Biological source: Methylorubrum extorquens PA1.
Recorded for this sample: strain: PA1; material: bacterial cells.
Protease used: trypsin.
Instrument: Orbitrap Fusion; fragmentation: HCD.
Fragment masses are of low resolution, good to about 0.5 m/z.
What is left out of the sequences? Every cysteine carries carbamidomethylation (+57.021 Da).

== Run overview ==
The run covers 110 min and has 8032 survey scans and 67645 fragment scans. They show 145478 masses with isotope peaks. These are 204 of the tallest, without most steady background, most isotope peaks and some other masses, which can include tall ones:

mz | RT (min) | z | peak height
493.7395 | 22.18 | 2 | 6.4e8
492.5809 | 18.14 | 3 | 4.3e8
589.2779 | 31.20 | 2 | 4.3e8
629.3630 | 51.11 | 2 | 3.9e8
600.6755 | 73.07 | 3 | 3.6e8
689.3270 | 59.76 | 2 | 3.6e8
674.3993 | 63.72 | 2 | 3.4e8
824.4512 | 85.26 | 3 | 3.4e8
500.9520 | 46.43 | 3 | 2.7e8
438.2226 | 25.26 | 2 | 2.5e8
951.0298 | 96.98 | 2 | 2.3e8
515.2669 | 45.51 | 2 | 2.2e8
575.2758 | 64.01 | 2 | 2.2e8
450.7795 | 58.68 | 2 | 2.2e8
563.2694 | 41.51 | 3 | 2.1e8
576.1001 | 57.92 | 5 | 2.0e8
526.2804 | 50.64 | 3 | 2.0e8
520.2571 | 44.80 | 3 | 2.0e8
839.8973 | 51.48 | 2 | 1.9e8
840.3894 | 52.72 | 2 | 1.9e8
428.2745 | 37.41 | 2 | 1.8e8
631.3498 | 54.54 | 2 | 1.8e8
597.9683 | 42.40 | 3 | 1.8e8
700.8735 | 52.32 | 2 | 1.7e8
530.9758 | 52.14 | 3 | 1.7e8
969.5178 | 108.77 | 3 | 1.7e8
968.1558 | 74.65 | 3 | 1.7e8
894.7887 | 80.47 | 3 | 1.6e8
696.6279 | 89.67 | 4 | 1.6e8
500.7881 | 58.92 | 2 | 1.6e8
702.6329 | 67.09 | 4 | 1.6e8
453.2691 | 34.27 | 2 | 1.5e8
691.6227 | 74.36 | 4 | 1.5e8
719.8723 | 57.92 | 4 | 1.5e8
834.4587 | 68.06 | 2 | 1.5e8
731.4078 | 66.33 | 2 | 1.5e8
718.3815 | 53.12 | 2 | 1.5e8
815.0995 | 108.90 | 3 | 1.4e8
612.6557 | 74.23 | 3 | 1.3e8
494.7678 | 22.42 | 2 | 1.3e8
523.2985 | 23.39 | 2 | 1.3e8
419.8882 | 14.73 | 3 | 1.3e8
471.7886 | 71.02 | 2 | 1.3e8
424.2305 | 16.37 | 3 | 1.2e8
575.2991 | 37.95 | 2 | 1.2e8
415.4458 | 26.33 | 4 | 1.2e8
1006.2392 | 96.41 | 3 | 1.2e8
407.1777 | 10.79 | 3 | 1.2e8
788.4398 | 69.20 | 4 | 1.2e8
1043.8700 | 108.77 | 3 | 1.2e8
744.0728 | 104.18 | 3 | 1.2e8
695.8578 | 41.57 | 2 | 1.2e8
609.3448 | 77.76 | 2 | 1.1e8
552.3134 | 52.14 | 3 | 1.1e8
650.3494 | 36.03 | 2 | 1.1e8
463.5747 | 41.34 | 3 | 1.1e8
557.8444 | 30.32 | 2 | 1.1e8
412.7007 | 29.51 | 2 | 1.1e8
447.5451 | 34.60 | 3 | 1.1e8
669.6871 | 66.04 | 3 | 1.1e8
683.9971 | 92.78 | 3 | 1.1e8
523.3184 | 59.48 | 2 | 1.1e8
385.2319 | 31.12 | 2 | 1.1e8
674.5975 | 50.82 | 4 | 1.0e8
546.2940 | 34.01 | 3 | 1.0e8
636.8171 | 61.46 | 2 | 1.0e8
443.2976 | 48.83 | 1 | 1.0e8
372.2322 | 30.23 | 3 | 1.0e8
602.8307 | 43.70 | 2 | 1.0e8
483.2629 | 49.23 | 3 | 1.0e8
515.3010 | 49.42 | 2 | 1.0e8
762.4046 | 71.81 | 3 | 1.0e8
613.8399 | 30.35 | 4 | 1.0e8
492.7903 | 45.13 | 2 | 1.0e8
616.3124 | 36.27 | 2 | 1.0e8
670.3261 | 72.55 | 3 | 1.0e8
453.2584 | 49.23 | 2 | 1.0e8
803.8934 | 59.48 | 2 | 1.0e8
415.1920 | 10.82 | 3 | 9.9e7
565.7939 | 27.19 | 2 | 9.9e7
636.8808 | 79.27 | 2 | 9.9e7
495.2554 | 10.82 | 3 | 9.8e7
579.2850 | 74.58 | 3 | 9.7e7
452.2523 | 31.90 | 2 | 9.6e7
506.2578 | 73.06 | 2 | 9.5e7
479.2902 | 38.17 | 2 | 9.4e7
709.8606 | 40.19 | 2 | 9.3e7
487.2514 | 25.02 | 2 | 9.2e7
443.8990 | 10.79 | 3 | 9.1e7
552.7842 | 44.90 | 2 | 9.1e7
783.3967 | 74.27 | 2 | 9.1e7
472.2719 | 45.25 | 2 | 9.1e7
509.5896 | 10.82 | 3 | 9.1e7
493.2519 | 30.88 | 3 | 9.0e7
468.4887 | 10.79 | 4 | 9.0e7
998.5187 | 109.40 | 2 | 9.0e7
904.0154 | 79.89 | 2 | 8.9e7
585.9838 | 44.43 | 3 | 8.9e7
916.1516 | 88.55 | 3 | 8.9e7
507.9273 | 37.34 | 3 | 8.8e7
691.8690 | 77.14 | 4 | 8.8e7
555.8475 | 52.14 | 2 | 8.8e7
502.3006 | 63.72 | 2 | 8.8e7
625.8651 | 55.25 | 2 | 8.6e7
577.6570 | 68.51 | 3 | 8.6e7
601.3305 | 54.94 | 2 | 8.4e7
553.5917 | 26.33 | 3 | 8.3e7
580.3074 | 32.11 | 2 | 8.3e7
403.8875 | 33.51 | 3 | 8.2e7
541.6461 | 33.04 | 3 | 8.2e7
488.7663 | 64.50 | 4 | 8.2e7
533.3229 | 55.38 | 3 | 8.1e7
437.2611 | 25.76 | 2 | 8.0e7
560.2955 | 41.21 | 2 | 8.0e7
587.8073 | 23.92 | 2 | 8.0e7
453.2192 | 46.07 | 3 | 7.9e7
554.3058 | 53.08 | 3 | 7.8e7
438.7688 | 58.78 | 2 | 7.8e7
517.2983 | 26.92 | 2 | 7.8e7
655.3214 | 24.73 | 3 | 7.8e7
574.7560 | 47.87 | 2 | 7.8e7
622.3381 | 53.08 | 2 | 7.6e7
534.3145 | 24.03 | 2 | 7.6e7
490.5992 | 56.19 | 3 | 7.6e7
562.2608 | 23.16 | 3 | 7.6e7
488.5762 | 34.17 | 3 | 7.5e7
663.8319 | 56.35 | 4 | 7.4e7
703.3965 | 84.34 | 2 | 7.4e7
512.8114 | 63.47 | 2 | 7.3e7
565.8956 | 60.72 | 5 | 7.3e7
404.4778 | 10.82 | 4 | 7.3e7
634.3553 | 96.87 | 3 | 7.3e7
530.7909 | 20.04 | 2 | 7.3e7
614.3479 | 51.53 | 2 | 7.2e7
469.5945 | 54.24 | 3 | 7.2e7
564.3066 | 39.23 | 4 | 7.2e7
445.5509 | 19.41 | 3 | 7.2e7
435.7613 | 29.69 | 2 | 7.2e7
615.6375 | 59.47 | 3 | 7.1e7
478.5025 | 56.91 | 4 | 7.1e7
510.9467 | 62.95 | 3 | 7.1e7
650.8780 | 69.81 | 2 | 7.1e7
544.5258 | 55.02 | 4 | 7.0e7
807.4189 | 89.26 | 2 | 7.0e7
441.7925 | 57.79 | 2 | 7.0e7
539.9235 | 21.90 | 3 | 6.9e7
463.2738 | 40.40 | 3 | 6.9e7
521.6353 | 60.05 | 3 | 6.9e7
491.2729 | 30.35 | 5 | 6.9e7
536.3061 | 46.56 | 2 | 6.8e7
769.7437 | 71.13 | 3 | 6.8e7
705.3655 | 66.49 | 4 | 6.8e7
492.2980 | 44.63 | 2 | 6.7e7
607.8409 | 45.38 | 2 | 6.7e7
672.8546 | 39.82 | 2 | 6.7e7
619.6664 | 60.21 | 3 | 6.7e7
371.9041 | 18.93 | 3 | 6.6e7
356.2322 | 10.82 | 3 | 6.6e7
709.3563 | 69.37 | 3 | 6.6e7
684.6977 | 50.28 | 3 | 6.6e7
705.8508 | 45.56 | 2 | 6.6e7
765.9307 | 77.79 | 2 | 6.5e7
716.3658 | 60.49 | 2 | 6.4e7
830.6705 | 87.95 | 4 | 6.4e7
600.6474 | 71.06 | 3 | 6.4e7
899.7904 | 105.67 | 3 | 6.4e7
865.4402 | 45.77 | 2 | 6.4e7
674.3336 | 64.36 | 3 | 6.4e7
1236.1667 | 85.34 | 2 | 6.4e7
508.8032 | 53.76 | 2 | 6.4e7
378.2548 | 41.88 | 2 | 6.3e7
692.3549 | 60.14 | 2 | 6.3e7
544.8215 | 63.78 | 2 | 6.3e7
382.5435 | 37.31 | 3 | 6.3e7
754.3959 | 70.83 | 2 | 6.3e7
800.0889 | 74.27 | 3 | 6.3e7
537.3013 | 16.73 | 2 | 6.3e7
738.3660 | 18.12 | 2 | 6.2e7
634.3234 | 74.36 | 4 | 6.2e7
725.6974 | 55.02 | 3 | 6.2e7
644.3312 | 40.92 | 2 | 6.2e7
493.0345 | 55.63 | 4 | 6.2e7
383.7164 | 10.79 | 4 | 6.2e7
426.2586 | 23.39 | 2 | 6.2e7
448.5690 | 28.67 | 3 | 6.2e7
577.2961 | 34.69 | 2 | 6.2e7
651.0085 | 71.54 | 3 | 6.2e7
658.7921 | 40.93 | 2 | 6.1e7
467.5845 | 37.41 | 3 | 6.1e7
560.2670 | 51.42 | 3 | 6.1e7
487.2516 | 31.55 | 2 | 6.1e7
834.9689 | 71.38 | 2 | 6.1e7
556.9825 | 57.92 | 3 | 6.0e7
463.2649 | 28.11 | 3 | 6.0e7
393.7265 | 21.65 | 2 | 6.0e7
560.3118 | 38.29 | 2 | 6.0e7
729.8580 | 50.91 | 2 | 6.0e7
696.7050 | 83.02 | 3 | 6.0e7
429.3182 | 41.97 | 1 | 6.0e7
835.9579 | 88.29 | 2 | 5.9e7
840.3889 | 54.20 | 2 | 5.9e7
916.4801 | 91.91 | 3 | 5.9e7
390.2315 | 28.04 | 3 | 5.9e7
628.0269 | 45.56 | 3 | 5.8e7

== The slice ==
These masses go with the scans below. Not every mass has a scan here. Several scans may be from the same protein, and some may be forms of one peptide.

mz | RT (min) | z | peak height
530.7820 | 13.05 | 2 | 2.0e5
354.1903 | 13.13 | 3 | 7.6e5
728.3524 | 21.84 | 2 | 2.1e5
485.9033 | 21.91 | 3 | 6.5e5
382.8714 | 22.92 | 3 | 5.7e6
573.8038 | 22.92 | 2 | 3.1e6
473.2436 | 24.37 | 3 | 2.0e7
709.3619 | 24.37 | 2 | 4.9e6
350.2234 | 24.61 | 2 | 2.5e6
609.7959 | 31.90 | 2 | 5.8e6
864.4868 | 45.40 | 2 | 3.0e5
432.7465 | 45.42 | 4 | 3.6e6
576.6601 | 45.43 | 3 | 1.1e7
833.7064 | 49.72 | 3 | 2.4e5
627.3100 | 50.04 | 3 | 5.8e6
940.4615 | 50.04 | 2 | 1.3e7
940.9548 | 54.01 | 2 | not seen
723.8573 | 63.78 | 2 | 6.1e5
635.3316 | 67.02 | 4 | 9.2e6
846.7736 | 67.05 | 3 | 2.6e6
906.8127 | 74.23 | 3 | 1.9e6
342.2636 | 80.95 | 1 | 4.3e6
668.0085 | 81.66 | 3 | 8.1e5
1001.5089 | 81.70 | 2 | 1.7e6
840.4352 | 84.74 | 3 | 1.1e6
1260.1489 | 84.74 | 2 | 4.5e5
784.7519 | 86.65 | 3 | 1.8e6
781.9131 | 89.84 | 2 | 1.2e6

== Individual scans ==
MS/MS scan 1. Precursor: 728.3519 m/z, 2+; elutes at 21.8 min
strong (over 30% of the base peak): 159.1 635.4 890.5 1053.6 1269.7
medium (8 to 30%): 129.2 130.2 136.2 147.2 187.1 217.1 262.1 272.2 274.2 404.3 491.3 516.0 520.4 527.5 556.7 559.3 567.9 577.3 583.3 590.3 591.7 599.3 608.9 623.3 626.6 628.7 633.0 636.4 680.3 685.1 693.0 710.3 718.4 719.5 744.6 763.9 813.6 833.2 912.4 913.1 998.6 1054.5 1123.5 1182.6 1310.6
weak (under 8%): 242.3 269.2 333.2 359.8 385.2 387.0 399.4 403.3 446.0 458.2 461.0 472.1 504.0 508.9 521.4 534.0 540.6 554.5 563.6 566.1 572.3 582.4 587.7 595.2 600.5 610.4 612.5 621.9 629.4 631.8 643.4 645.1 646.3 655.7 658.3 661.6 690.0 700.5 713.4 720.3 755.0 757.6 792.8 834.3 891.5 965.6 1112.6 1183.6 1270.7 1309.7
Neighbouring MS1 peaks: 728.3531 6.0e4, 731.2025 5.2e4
Fragment ions: 147.2: y1 +K, 262.1: y2 +D, 333.2: y3 +A, 404.3: y4 +A, 491.3: y5 +S, 590.3: y6 +V, 718.4: y7 +K, 359.8: y7^2+, 890.5: y9 +GD, 446.0: y9^2+, 1053.6: y10 +Y, 527.5: y10^2+, 1182.6: y11 +E, 1269.7: y12 +S, 635.4: y12^2+, 685.1: y13^2+ +V, 187.1: b2 +SV, 274.2: b3 +S, 403.3: b4 +E, 623.3: b6 +YG, 965.6: b9 +DKV, 1123.5: b11 +SA, 1309.7: b13 +AD, 129.2: y1-18, 572.3: y6-18, 700.5: y7-18, 385.2: b4-18, 159.1: a2, 595.2: a6, 719.5: precursor-18^2+, 136.2: Y immonium, 891.5: y9 iso1, 1054.5: y10 iso1, 1183.6: y11 iso1, 1270.7: y12 iso1
Call: SVSEYGDKVSAADK, probability 0.99
Source protein: Chaperone protein DnaK (dnaK, A9W6R7, Methylorubrum extorquens)

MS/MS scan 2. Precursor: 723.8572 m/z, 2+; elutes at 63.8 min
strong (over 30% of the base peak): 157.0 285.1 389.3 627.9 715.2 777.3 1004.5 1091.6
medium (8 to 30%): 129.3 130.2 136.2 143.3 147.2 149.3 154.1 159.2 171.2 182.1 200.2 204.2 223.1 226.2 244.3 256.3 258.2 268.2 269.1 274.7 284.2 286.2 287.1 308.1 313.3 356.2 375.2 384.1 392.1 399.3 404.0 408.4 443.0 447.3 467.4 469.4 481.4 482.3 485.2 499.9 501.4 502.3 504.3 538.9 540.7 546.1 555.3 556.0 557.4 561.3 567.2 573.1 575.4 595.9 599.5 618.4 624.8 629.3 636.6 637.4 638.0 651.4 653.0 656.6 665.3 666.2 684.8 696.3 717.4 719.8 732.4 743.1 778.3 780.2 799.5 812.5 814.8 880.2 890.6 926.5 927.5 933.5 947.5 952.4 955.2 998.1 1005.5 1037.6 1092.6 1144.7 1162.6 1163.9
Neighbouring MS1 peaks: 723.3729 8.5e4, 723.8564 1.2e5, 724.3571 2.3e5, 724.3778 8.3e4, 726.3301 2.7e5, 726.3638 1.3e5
Fragment ions: 147.2: y1 +K, 389.3: y3 +IE, 504.3: y4 +D, 575.4: y5 +A, 777.3: y7 +SD, 890.6: y8 +L, 947.5: y9 +G, 1004.5: y10 +G, 1091.6: y11 +S, 1162.6: y12 +A, 157.0: b1 +(carb)-I, 285.1: b2 +Q, 356.2: b3 +A, 557.4: b6 +SGG, 258.2: y2-18, 268.2: b2-17, 482.3: b5-18, 926.5: b10-17, 715.2: precursor-18^2+, 778.3: y7 iso1, 1005.5: y10 iso1, 1092.6: y11 iso1
Call: (carb)-IQASGGLSDADIEK, probability 0.85; none of these, probability 0.15
Source protein: Chaperone protein DnaK (dnaK, A9W6R7, Methylorubrum extorquens)

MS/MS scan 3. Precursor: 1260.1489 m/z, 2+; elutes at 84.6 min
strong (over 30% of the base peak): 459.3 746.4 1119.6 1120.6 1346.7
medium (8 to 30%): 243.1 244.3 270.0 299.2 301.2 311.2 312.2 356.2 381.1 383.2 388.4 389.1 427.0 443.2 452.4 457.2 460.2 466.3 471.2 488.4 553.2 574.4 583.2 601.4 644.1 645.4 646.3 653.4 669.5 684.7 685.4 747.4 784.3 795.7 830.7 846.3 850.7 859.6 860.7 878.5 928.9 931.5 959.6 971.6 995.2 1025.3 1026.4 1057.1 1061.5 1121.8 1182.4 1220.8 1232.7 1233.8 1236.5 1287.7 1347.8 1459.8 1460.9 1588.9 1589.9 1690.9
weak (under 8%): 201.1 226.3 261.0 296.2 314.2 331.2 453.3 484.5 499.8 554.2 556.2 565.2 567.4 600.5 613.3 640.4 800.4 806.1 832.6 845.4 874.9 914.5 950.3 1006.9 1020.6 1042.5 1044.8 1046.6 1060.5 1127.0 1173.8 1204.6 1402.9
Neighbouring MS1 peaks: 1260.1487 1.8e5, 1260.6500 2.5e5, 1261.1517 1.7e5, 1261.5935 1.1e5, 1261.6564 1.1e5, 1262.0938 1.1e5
Fragment ions: 301.2: y3 +GPK, 459.3: y5 +AS, 574.4: y6 +D, 645.4: y7 +A, 746.4: y8 +T, 859.6: y9 +I, 1119.6: y11 +PY, 1232.7: y12 +L, 1346.7: y13 +N, 1459.8: y14 +I, 1588.9: y15 +E, 845.4: y16^2+ +T, 243.1: b2 +IE, 356.2: b3 +L, 443.2: b4 +S, 601.4: b6 +SA, 931.5: b9 +TQT, 1060.5: b10 +E, 1173.8: b11 +I, 1287.7: b12 +N, 556.2: y6-18, 914.5: b9-17, 1042.5: b10-18, 747.4: y8 iso1, 1120.6: y11 iso1, 1347.8: y13 iso1, 1589.9: y15 iso1
Call: IELSSATQTEINLPYITADASGPK, probability 0.99
Source protein: Chaperone protein DnaK (dnaK, A9W6R7, Methylorubrum extorquens)

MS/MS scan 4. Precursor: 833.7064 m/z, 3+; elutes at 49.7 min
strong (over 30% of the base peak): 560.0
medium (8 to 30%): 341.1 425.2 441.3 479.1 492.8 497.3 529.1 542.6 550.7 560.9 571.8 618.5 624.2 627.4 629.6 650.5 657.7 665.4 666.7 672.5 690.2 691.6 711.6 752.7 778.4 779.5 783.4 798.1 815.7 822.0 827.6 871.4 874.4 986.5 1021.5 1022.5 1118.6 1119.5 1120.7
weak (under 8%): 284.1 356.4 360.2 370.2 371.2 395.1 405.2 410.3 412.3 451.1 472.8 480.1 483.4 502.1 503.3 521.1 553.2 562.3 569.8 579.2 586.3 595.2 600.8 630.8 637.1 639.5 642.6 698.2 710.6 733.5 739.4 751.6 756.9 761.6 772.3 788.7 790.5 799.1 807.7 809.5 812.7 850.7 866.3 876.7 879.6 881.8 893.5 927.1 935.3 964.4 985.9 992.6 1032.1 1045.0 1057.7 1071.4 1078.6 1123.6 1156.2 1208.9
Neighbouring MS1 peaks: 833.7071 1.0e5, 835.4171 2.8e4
Fragment ions: 778.4: y8, 893.5: y9 +D, 964.4: y10 +A, 1021.5: y11 +G, 1118.6: y12 +P, 560.0: y12^2+, 624.2: y14^2+ +GA, 665.4: b6, 1123.6: b11, 827.6: precursor-18^3+, 1119.5: y12 iso1
Call: LGEAMYAASQTEGAPGADGAASTDEK isolated at M+1, probability 0.99
Source protein: Chaperone protein DnaK (dnaK, A9W6R7, Methylorubrum extorquens)

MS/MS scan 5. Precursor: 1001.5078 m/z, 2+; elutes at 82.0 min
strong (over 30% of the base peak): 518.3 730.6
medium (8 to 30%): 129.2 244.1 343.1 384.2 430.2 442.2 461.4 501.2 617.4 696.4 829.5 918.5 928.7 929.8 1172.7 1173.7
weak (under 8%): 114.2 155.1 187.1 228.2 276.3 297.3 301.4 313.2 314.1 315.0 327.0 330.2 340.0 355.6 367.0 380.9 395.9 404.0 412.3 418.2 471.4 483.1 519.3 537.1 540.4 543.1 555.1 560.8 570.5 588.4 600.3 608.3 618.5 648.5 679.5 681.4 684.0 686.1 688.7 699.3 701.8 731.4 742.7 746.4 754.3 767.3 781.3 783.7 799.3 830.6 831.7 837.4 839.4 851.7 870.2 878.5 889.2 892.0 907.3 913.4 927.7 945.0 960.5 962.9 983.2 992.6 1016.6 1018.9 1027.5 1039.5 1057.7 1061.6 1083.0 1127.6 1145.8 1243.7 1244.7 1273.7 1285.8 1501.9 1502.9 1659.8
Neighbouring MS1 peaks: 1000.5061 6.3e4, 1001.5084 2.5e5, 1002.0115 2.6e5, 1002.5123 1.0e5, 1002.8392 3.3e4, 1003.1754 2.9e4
Fragment ions: 276.3: y2 +TR, 461.4: y4 +GQ, 518.3: y5 +G, 617.4: y6 +V, 730.6: y7 +L, 829.5: y8 +V, 928.7: y9 +V, 1057.7: y10 +E, 1172.7: y11 +D, 1285.8: y12 +I, 1501.9: y14 +SE, 1659.8: y16 +SA, 187.1: b2 +DA, 244.1: b3 +G, 343.1: b4 +V, 430.2: b5 +S, 501.2: b6 +A, 588.4: b7 +S, 600.3: y6-17, 412.3: b5-18, 699.3: b8-18, 519.3: y5 iso1, 618.5: y6 iso1, 731.4: y7 iso1
Call: DAGVSASEIDEVVLVGGQTR, probability 0.99
Source protein: Chaperone protein DnaK (dnaK, A9W6R7, Methylorubrum extorquens)

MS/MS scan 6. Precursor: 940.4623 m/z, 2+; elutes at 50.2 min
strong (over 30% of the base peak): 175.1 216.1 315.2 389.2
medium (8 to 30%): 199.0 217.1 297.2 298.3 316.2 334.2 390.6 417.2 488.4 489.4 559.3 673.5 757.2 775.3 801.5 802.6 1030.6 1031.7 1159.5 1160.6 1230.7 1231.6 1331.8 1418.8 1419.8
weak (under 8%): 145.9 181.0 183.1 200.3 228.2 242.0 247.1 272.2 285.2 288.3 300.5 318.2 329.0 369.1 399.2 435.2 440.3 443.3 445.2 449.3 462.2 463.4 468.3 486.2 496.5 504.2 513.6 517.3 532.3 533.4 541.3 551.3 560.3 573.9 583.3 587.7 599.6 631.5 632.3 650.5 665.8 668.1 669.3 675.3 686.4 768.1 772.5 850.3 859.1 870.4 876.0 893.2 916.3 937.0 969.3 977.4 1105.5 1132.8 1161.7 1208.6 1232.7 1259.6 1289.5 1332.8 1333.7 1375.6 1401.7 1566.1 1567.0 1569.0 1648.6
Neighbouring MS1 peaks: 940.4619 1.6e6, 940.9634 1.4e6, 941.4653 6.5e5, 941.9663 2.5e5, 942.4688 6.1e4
Fragment ions: 175.1: y1 +R, 288.3: y2 +I, 389.2: y3 +T, 488.4: y4 +V, 559.3: y5 +A, 673.5: y6 +N, 801.5: y7 +Q, 1030.6: y9 +DN, 1159.5: y10 +E, 1230.7: y11 +A, 1331.8: y12 +T, 1418.8: y13 +S, 216.1: b2 +SQ, 315.2: b3 +V, 462.2: b4 +F, 650.5: b6 +ST, 850.3: b8 +AE, 541.3: y5-18, 1401.7: y13-17, 199.0: b2-17, 297.2: b3-18, 445.2: b4-17, 532.3: b5-17, 632.3: b6-18, 1375.6: b13-17, 489.4: y4 iso1, 560.3: y5 iso1, 1031.7: y9 iso1, 1332.8: y12 iso1, 1419.8: y13 iso1
Call: SQVFSTAEDNQNAVTIR, probability 0.99
Source protein: Chaperone protein DnaK (dnaK, A9W6R7, Methylorubrum extorquens)

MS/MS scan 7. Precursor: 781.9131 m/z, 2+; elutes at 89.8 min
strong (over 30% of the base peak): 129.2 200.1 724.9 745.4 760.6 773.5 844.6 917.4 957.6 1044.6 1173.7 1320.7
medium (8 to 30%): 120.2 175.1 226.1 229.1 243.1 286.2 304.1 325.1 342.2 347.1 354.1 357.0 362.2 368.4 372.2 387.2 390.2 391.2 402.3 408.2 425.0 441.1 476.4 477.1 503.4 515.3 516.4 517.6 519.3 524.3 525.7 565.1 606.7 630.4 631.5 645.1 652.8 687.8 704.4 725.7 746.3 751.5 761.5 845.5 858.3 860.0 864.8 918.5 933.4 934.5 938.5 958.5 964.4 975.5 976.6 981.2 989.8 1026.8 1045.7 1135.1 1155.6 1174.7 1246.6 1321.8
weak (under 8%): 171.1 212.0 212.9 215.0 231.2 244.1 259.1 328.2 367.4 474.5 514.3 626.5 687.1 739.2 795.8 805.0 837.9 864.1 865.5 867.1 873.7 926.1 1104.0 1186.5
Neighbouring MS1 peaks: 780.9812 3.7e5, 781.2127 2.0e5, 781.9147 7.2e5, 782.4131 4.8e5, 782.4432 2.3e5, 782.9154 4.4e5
Fragment ions: 175.1: y1 +R, 402.3: y3 +VQ, 515.3: y4 +L, 630.4: y5 +D, 745.4: y6 +D, 844.6: y7 +V, 957.6: y8 +L, 1044.6: y9 +S, 1173.7: y10 +E, 1320.7: y11 +F, 724.9: y12^2+ +K, 243.1: b2 +(carb)-AK, 390.2: b3 +F, 519.3: b4 +E, 933.4: b8, 286.2: y2-17, 1155.6: y10-18, 226.1: b2-17, 372.2: b3-18, 362.2: a3, 120.2: F immonium, 631.5: y5 iso1, 746.3: y6 iso1, 845.5: y7 iso1, 958.5: y8 iso1, 1045.7: y9 iso1, 1174.7: y10 iso1, 1321.8: y11 iso1
Call: (carb)-AKFESLVDDLVQR, probability 0.60; AK(carb)FESLVDDLVQR, probability 0.25; none of these, probability 0.15
Source protein: Chaperone protein DnaK (dnaK, A9W6R7, Methylorubrum extorquens)

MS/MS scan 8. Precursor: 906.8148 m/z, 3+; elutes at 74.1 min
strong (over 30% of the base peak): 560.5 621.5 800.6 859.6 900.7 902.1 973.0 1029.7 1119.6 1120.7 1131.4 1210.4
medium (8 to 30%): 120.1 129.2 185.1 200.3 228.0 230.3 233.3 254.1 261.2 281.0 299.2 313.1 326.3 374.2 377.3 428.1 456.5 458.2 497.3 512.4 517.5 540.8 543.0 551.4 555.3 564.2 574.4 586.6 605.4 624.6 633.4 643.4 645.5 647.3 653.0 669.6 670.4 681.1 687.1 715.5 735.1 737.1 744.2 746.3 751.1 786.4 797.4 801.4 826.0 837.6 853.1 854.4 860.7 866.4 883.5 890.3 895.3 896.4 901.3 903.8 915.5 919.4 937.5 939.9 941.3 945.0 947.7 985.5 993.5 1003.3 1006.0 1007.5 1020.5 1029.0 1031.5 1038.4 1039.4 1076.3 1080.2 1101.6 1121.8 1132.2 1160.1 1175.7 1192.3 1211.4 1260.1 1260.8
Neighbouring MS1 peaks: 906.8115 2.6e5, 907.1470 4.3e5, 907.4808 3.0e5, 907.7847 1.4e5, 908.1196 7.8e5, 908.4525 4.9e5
Relative to scan 3, the neutral mass is about 199.14 Da heavier. The peaks in common include that scan's y6, y7, y8, y9 and y11.
Fragment ions: 574.4: y6, 645.5: y7 +A, 746.3: y8 +T, 859.6: y9 +I, 1119.6: y11 +PY, 560.5: y11^2+, 1039.4: y20^2+, 200.3: b2 +AK, 1029.7: b10, 687.1: b13^2+ +TEI, 744.2: b14^2+ +N, 129.2: y1-18, 800.6: b8 or b15^2+, 860.7: y9 iso1, 1120.7: y11 iso1
Call: AKIELSSATQTEINLPYITADASGPK, probability 0.99
Source protein: Chaperone protein DnaK (dnaK, A9W6R7, Methylorubrum extorquens)

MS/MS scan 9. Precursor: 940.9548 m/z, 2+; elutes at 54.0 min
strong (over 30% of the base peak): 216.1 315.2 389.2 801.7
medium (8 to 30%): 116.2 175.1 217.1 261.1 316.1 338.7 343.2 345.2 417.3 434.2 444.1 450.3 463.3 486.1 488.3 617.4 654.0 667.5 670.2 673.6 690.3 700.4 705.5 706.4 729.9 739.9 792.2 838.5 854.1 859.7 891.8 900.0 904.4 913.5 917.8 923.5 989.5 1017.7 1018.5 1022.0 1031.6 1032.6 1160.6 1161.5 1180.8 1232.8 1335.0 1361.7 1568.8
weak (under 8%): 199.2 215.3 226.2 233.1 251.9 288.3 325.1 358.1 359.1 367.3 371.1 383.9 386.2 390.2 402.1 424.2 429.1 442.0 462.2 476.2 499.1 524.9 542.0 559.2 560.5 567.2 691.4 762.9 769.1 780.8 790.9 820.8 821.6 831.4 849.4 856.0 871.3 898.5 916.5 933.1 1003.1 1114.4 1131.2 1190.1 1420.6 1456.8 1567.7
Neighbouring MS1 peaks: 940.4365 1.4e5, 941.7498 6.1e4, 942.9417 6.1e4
Compared with scan 6, this peptide measures about 0.98 Da heavier. Recurring here: that scan's b3, b4, y1, y2, y3, y4, y5 and y7.
Fragment ions: 175.1: y1 +R, 288.3: y2 +I, 389.2: y3 +T, 488.3: y4 +V, 559.2: y5 +A, 801.7: y7 +QN, 916.5: y8 +N(deam), 1031.6: y9 +D, 1160.6: y10 +E, 216.1: b2 +SQ, 315.2: b3 +V, 462.2: b4 +F, 898.5: y8-18, 199.2: b2-17, 434.2: a4, 390.2: y3 iso1, 1032.6: y9 iso1, 1161.5: y10 iso1
Call: SQVFSTAEDN(deam)QNAVTIR, probability 0.90; SQVFSTAEDNQ(deam)NAVTIR, probability 0.05
Source protein: Chaperone protein DnaK (dnaK, A9W6R7, Methylorubrum extorquens)

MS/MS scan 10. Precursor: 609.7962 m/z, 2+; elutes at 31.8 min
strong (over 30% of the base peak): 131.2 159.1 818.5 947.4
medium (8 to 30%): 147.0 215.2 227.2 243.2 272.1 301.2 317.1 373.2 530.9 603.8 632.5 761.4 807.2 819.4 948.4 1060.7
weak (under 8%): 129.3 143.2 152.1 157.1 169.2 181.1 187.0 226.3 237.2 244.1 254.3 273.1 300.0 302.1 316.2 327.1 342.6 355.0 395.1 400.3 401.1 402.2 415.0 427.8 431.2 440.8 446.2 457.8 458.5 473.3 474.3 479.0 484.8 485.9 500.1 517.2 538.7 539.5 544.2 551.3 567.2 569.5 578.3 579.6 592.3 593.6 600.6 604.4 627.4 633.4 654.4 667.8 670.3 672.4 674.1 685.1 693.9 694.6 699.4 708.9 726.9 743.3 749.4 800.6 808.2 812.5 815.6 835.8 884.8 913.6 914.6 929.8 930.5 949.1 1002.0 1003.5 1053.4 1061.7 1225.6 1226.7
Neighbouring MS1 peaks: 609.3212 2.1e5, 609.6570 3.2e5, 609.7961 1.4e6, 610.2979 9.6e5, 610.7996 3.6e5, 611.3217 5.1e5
Fragment ions: 147.0: y1 +K, 317.1: y3 +GI, 446.2: y4 +E, 517.2: y5 +A, 632.5: y6 +D, 761.4: y7 +E, 818.5: y8 +G, 947.4: y9 +E, 1060.7: y10 +L, 530.9: y10^2+, 159.1: b2 +SA, 272.1: b3 +L, 401.1: b4 +E, 243.2: y2-17, 743.3: y7-18, 254.3: b3-18, 131.2: a2, 373.2: a4, 402.2: b4 iso1, 633.4: y6 iso1, 819.4: y8 iso1, 948.4: y9 iso1, 1061.7: y10 iso1
Call: SALEGEDAEGIK, probability 0.99
Source protein: Chaperone protein DnaK (dnaK, A9W6R7, Methylorubrum extorquens)

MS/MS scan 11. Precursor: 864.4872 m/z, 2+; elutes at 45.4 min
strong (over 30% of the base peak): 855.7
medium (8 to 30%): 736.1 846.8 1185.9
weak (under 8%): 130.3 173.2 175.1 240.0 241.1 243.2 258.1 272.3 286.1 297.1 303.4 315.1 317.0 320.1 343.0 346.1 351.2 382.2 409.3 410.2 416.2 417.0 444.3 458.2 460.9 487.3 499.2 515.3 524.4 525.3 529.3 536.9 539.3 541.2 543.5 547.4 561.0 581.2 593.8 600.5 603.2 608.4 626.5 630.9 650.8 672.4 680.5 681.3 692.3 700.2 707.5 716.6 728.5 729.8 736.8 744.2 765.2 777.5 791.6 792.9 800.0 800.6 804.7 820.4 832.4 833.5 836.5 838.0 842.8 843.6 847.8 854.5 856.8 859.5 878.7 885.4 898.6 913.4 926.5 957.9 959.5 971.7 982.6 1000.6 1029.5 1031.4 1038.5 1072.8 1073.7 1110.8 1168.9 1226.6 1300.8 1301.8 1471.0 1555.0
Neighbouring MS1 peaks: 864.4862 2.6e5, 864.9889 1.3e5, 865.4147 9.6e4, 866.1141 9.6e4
Fragment ions: 175.1: y1 +R, 416.2: y3 +LQ, 487.3: y4 +A, 600.5: y5 +L, 728.5: y6 +K, 843.6: y7 +D, 971.7: y8 +K, 1072.8: y9 +T, 1185.9: y10 +L, 1300.8: y11 +D, 707.5: y12^2+ +I, 1471.0: y13 +G, 736.1: y13^2+, 800.0: y14^2+ +Q, 258.1: b2 +EQ, 240.0: b2-18, 297.1: b3-18, 525.3: b5-18, 982.6: b9-18, 1110.8: b10-18, 855.7: precursor-18^2+, 417.0: y3 iso1, 1073.7: y9 iso1, 1301.8: y11 iso1
Call: EQGIDLTKDKLALQR, probability 0.99
Source protein: Chaperone protein DnaK (dnaK, A9W6R7, Methylorubrum extorquens)

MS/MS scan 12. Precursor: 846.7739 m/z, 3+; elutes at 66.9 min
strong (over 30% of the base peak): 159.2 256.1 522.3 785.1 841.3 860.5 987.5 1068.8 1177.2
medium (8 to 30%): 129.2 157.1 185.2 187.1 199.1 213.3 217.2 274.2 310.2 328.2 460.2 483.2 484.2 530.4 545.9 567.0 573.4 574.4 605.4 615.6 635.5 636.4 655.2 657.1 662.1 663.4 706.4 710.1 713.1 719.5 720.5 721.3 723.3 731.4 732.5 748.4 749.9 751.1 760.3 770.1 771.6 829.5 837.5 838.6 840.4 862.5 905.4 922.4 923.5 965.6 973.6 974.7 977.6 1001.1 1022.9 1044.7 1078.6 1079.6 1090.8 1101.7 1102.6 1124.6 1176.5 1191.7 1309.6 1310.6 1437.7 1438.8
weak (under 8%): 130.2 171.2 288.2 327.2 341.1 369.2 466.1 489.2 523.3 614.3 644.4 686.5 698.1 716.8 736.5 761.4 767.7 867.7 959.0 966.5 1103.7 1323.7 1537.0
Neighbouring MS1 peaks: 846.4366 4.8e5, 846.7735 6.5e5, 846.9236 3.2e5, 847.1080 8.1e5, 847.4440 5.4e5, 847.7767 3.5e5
Against scan 1, the neutral mass is about 1082.61 Da heavier. Recurring here: that scan's b2, b3, b9 and b13. Moved by the same mass, divided by the ion's charge: scan 1's y9^2+ to 987.5 (y20^2+ here), y10^2+ to 1068.8 (y21^2+ here).
Fragment ions: 288.2: y2 +LR, 460.2: y4 +TA, 573.4: y5 +I, 644.4: y6 +A, 731.4: y7 +S, 860.5: y8 +E, 973.6: y9 +I, 1044.7: y10 +A, 1101.7: y11 +G, 615.6: y12^2+ +K, 987.5: y20^2+, 1068.8: y21^2+ +Y, 713.1: y21^3+, 785.1: y23^3+ +SE, 187.1: b2 +SV, 274.2: b3 +S, 965.6: b9, 1309.6: b13, 655.2: b13^2+, 1437.7: b14 +K, 719.5: b14^2+, 1090.8: b22^2+, 256.1: b3-18, 605.4: b6-18, 159.2: a2, 1176.5: y23^2+ or b12-18, 966.5: b9 iso1, 974.7: y9 iso1, 1102.6: y11 iso1, 1310.6: b13 iso1, 1438.8: b14 iso1
Call: SVSEYGDKVSAADKGAIESAITALR, probability 0.99
Source protein: Chaperone protein DnaK (dnaK, A9W6R7, Methylorubrum extorquens)

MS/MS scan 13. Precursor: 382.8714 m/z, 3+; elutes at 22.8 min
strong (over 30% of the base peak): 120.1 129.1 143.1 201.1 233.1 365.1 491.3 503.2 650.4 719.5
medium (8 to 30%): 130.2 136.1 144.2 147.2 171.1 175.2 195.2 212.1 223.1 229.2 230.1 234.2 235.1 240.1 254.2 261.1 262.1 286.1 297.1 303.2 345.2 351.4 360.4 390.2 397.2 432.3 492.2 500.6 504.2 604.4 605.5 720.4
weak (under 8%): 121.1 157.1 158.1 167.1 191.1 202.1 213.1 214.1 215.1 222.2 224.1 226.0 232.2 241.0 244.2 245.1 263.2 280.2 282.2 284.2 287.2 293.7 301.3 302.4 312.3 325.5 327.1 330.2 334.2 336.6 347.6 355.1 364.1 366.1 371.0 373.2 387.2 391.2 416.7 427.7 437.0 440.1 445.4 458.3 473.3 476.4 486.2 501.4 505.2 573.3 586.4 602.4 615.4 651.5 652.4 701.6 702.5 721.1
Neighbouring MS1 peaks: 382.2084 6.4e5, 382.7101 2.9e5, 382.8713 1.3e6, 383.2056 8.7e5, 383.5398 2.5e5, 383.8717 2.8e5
Compared with scan 11, the neutral mass is about 581.37 Da lighter. Moved by the same mass: that scan's y6 to 147.2 (y1 here), y7 to 262.1 (y2 here), y8 to 390.2 (y3 here), y9 to 491.3 (y4 here), y10 to 604.4 (y5 here).
Fragment ions: 147.2: y1 +K, 262.1: y2 +D, 390.2: y3 +K, 491.3: y4 +T, 604.4: y5 +L, 303.2: y5^2+, 719.5: y6 +D, 360.4: y6^2+, 129.1: y1-18, 244.2: y2-18, 473.3: y4-18, 351.4: y6-18^2+, 240.1: b2-18, 230.1: a2, 492.2: y4 iso1, 720.4: y6 iso1
Call: EQGIDLTKDK, probability 0.99
Source protein: Chaperone protein DnaK (dnaK, A9W6R7, Methylorubrum extorquens)

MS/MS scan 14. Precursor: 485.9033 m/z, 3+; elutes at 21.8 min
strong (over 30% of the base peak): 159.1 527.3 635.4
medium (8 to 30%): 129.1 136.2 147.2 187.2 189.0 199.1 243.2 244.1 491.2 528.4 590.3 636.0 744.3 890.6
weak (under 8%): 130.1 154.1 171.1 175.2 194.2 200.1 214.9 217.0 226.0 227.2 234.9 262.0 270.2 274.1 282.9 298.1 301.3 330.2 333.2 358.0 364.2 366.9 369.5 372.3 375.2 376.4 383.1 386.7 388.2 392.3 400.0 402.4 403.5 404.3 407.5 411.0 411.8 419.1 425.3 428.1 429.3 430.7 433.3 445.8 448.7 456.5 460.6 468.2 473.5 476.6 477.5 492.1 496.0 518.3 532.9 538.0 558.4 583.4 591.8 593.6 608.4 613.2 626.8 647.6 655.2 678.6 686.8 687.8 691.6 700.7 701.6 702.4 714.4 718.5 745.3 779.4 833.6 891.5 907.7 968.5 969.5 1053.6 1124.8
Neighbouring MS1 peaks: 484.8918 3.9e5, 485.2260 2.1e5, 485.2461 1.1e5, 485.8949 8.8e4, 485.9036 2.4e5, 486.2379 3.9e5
The same neutral mass as scan 1, at another charge and at about the same time. Recurring here: that scan's y3, y4, y5, y6, y7, y9, y10 and y12^2+.
Fragment ions: 147.2: y1 +K, 333.2: y3 +AD, 404.3: y4 +A, 491.2: y5 +S, 590.3: y6 +V, 718.5: y7 +K, 833.6: y8 +D, 890.6: y9 +G, 1053.6: y10 +Y, 635.4: y12^2+ +SE, 187.2: b2 +SV, 274.1: b3 +S, 129.1: y1-18, 159.1: a2, 136.2: Y immonium, 492.1: y5 iso1, 891.5: y9 iso1
Call: SVSEYGDKVSAADK, probability 0.99
Source protein: Chaperone protein DnaK (dnaK, A9W6R7, Methylorubrum extorquens)

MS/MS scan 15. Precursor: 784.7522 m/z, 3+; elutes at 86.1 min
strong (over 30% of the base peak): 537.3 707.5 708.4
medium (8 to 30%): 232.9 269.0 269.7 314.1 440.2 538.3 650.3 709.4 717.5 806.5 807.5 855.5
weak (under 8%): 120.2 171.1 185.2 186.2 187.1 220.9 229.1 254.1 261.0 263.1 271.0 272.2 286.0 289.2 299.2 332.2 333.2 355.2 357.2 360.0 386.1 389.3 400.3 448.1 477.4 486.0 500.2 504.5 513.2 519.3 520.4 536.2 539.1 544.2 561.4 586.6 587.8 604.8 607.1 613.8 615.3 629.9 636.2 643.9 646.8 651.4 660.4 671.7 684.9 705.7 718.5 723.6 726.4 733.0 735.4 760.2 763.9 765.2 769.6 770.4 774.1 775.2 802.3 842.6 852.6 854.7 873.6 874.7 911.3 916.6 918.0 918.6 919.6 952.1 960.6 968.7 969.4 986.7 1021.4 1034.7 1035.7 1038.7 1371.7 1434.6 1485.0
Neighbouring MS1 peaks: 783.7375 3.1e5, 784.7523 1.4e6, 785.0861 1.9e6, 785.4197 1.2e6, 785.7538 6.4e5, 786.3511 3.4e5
Fragment ions: 272.2: y2 +PR, 440.2: y4 +PA, 537.3: y5 +P, 269.0: y5^2+, 650.3: y6 +I, 707.5: y7 +G, 806.5: y8 +V, 1034.7: y10 +DL, 261.0: b2 +EM, 332.2: b3 +A, 760.2: b7, 717.5: b13^2+, 314.1: b3-18, 500.2: b5-18, 855.5: b8-18, 232.9: a2, 120.2: F immonium, 538.3: y5 iso1, 651.4: y6 iso1, 708.4: y7 iso1, 1035.7: y10 iso1
Call: EMAADNKLLGQFDLVGIPPAPR, probability 0.99
Source protein: Chaperone protein DnaK (dnaK, A9W6R7, Methylorubrum extorquens)

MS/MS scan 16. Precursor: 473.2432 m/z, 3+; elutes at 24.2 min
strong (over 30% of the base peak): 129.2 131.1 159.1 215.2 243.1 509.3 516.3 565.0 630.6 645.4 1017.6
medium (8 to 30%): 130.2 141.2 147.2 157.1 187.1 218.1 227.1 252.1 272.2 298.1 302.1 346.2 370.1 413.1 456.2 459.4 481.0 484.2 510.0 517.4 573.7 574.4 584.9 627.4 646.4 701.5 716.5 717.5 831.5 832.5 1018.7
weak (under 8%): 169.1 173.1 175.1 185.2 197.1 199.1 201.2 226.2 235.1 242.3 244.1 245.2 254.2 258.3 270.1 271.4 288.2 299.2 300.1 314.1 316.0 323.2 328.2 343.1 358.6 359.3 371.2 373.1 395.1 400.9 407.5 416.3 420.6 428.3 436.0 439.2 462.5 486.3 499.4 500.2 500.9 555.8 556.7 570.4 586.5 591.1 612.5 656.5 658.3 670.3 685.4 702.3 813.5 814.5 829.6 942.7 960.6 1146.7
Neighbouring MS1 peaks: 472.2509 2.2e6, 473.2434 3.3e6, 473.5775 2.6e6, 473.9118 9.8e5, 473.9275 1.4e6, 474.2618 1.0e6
Against scan 10, this peptide measures about 199.13 Da heavier. The peaks in common include that scan's b2, b3 and y1. Moved by the same mass: that scan's y3 to 516.3 (y5 here), y4 to 645.4 (y6 here), y5 to 716.5 (y7 here), y6 to 831.5 (y8 here), y7 to 960.6 (y9 here).
Fragment ions: 147.2: y1 +K, 218.1: y2 +A, 346.2: y3 +K, 459.4: y4 +I, 516.3: y5 +G, 645.4: y6 +E, 716.5: y7 +A, 831.5: y8 +D, 416.3: y8^2+, 960.6: y9 +E, 481.0: y9^2+, 1017.6: y10 +G, 509.3: y10^2+, 1146.7: y11 +E, 573.7: y11^2+, 630.6: y12^2+ +L, 159.1: b2 +SA, 272.2: b3 +L, 129.2: y1-18, 328.2: y3-18, 565.0: y11-18^2+, 141.2: b2-18, 254.2: b3-18, 131.1: a2, 627.4: y6-18 or b13-18^2+, 517.4: y5 iso1, 646.4: y6 iso1, 717.5: y7 iso1, 832.5: y8 iso1, 1018.7: y10 iso1
Call: SALEGEDAEGIKAK, probability 0.99
Source protein: Chaperone protein DnaK (dnaK, A9W6R7, Methylorubrum extorquens)

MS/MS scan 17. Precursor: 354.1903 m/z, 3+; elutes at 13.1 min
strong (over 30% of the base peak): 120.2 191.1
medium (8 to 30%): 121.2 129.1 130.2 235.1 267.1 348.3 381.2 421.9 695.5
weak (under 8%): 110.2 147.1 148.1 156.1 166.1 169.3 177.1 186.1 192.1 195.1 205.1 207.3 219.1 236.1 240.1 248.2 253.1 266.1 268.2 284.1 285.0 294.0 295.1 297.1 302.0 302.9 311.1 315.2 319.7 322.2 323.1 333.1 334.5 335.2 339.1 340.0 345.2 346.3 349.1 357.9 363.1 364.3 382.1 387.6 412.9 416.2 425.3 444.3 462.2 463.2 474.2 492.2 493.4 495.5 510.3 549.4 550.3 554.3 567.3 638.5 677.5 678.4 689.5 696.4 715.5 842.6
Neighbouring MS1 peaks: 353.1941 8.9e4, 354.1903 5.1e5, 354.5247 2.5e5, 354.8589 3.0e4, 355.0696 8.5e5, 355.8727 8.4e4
Fragment ions: 147.1: y1 +K, 284.1: y2 +H, 381.2: y3 +P, 638.5: y5 +KE, 319.7: y5^2+, 695.5: y6 +G, 421.9: y7^2+ +F, 219.1: b2 +AF, 129.1: y1-18, 266.1: y2-18, 191.1: a2, 267.1: y2-17 or b5-18^2+, 120.2: F immonium, 382.1: y3 iso1, 696.4: y6 iso1
Call: AFFGKEPHK, probability 0.99
Source protein: Chaperone protein DnaK (dnaK, A9W6R7, Methylorubrum extorquens)

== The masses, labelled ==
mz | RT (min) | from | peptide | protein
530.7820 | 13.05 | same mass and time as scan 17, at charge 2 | AFFGKEPHK | dnaK
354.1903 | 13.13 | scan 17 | AFFGKEPHK | dnaK
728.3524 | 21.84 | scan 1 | SVSEYGDKVSAADK | dnaK
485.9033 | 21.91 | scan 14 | SVSEYGDKVSAADK | dnaK
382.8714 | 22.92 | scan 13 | EQGIDLTKDK | dnaK
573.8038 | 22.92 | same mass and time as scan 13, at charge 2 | EQGIDLTKDK | dnaK
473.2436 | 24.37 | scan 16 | SALEGEDAEGIKAK | dnaK
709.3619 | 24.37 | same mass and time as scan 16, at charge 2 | SALEGEDAEGIKAK | dnaK
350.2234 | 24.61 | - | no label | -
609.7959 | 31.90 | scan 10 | SALEGEDAEGIK | dnaK
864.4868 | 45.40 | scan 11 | EQGIDLTKDKLALQR | dnaK
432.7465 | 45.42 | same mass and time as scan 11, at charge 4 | EQGIDLTKDKLALQR | dnaK
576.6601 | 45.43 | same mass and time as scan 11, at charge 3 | EQGIDLTKDKLALQR | dnaK
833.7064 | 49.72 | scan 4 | LGEAMYAASQTEGAPGADGAASTDEK isolated at M+1 | dnaK
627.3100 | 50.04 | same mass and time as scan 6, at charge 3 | SQVFSTAEDNQNAVTIR | dnaK
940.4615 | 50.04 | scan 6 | SQVFSTAEDNQNAVTIR | dnaK
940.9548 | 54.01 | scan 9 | SQVFSTAEDN(deam)QNAVTIR (site uncertain) | dnaK
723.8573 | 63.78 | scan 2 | (carb)-IQASGGLSDADIEK | dnaK
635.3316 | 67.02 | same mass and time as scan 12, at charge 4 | SVSEYGDKVSAADKGAIESAITALR | dnaK
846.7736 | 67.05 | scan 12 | SVSEYGDKVSAADKGAIESAITALR | dnaK
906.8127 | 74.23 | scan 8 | AKIELSSATQTEINLPYITADASGPK | dnaK
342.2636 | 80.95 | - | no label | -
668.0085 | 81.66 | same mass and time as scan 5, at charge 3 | DAGVSASEIDEVVLVGGQTR | dnaK
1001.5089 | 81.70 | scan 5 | DAGVSASEIDEVVLVGGQTR | dnaK
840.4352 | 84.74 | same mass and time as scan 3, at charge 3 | IELSSATQTEINLPYITADASGPK | dnaK
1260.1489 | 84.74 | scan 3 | IELSSATQTEINLPYITADASGPK | dnaK
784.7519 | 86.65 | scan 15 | EMAADNKLLGQFDLVGIPPAPR | dnaK
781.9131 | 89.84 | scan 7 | (carb)-AKFESLVDDLVQR (site uncertain) | dnaK

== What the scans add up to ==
- Scans 1, 2, 3, 4, 5, 6, 7, 8, 9, 10, 11, 12, 13, 14, 15, 16 and 17: 15 peptides of Chaperone protein DnaK (dnaK, A9W6R7, Methylorubrum extorquens). These scans cover residues 242-256, 264-289, 298-310, 321-340, 350-358, 418-434, 441-462, 496-509, 544-582 and 593-618 of its 639 residues.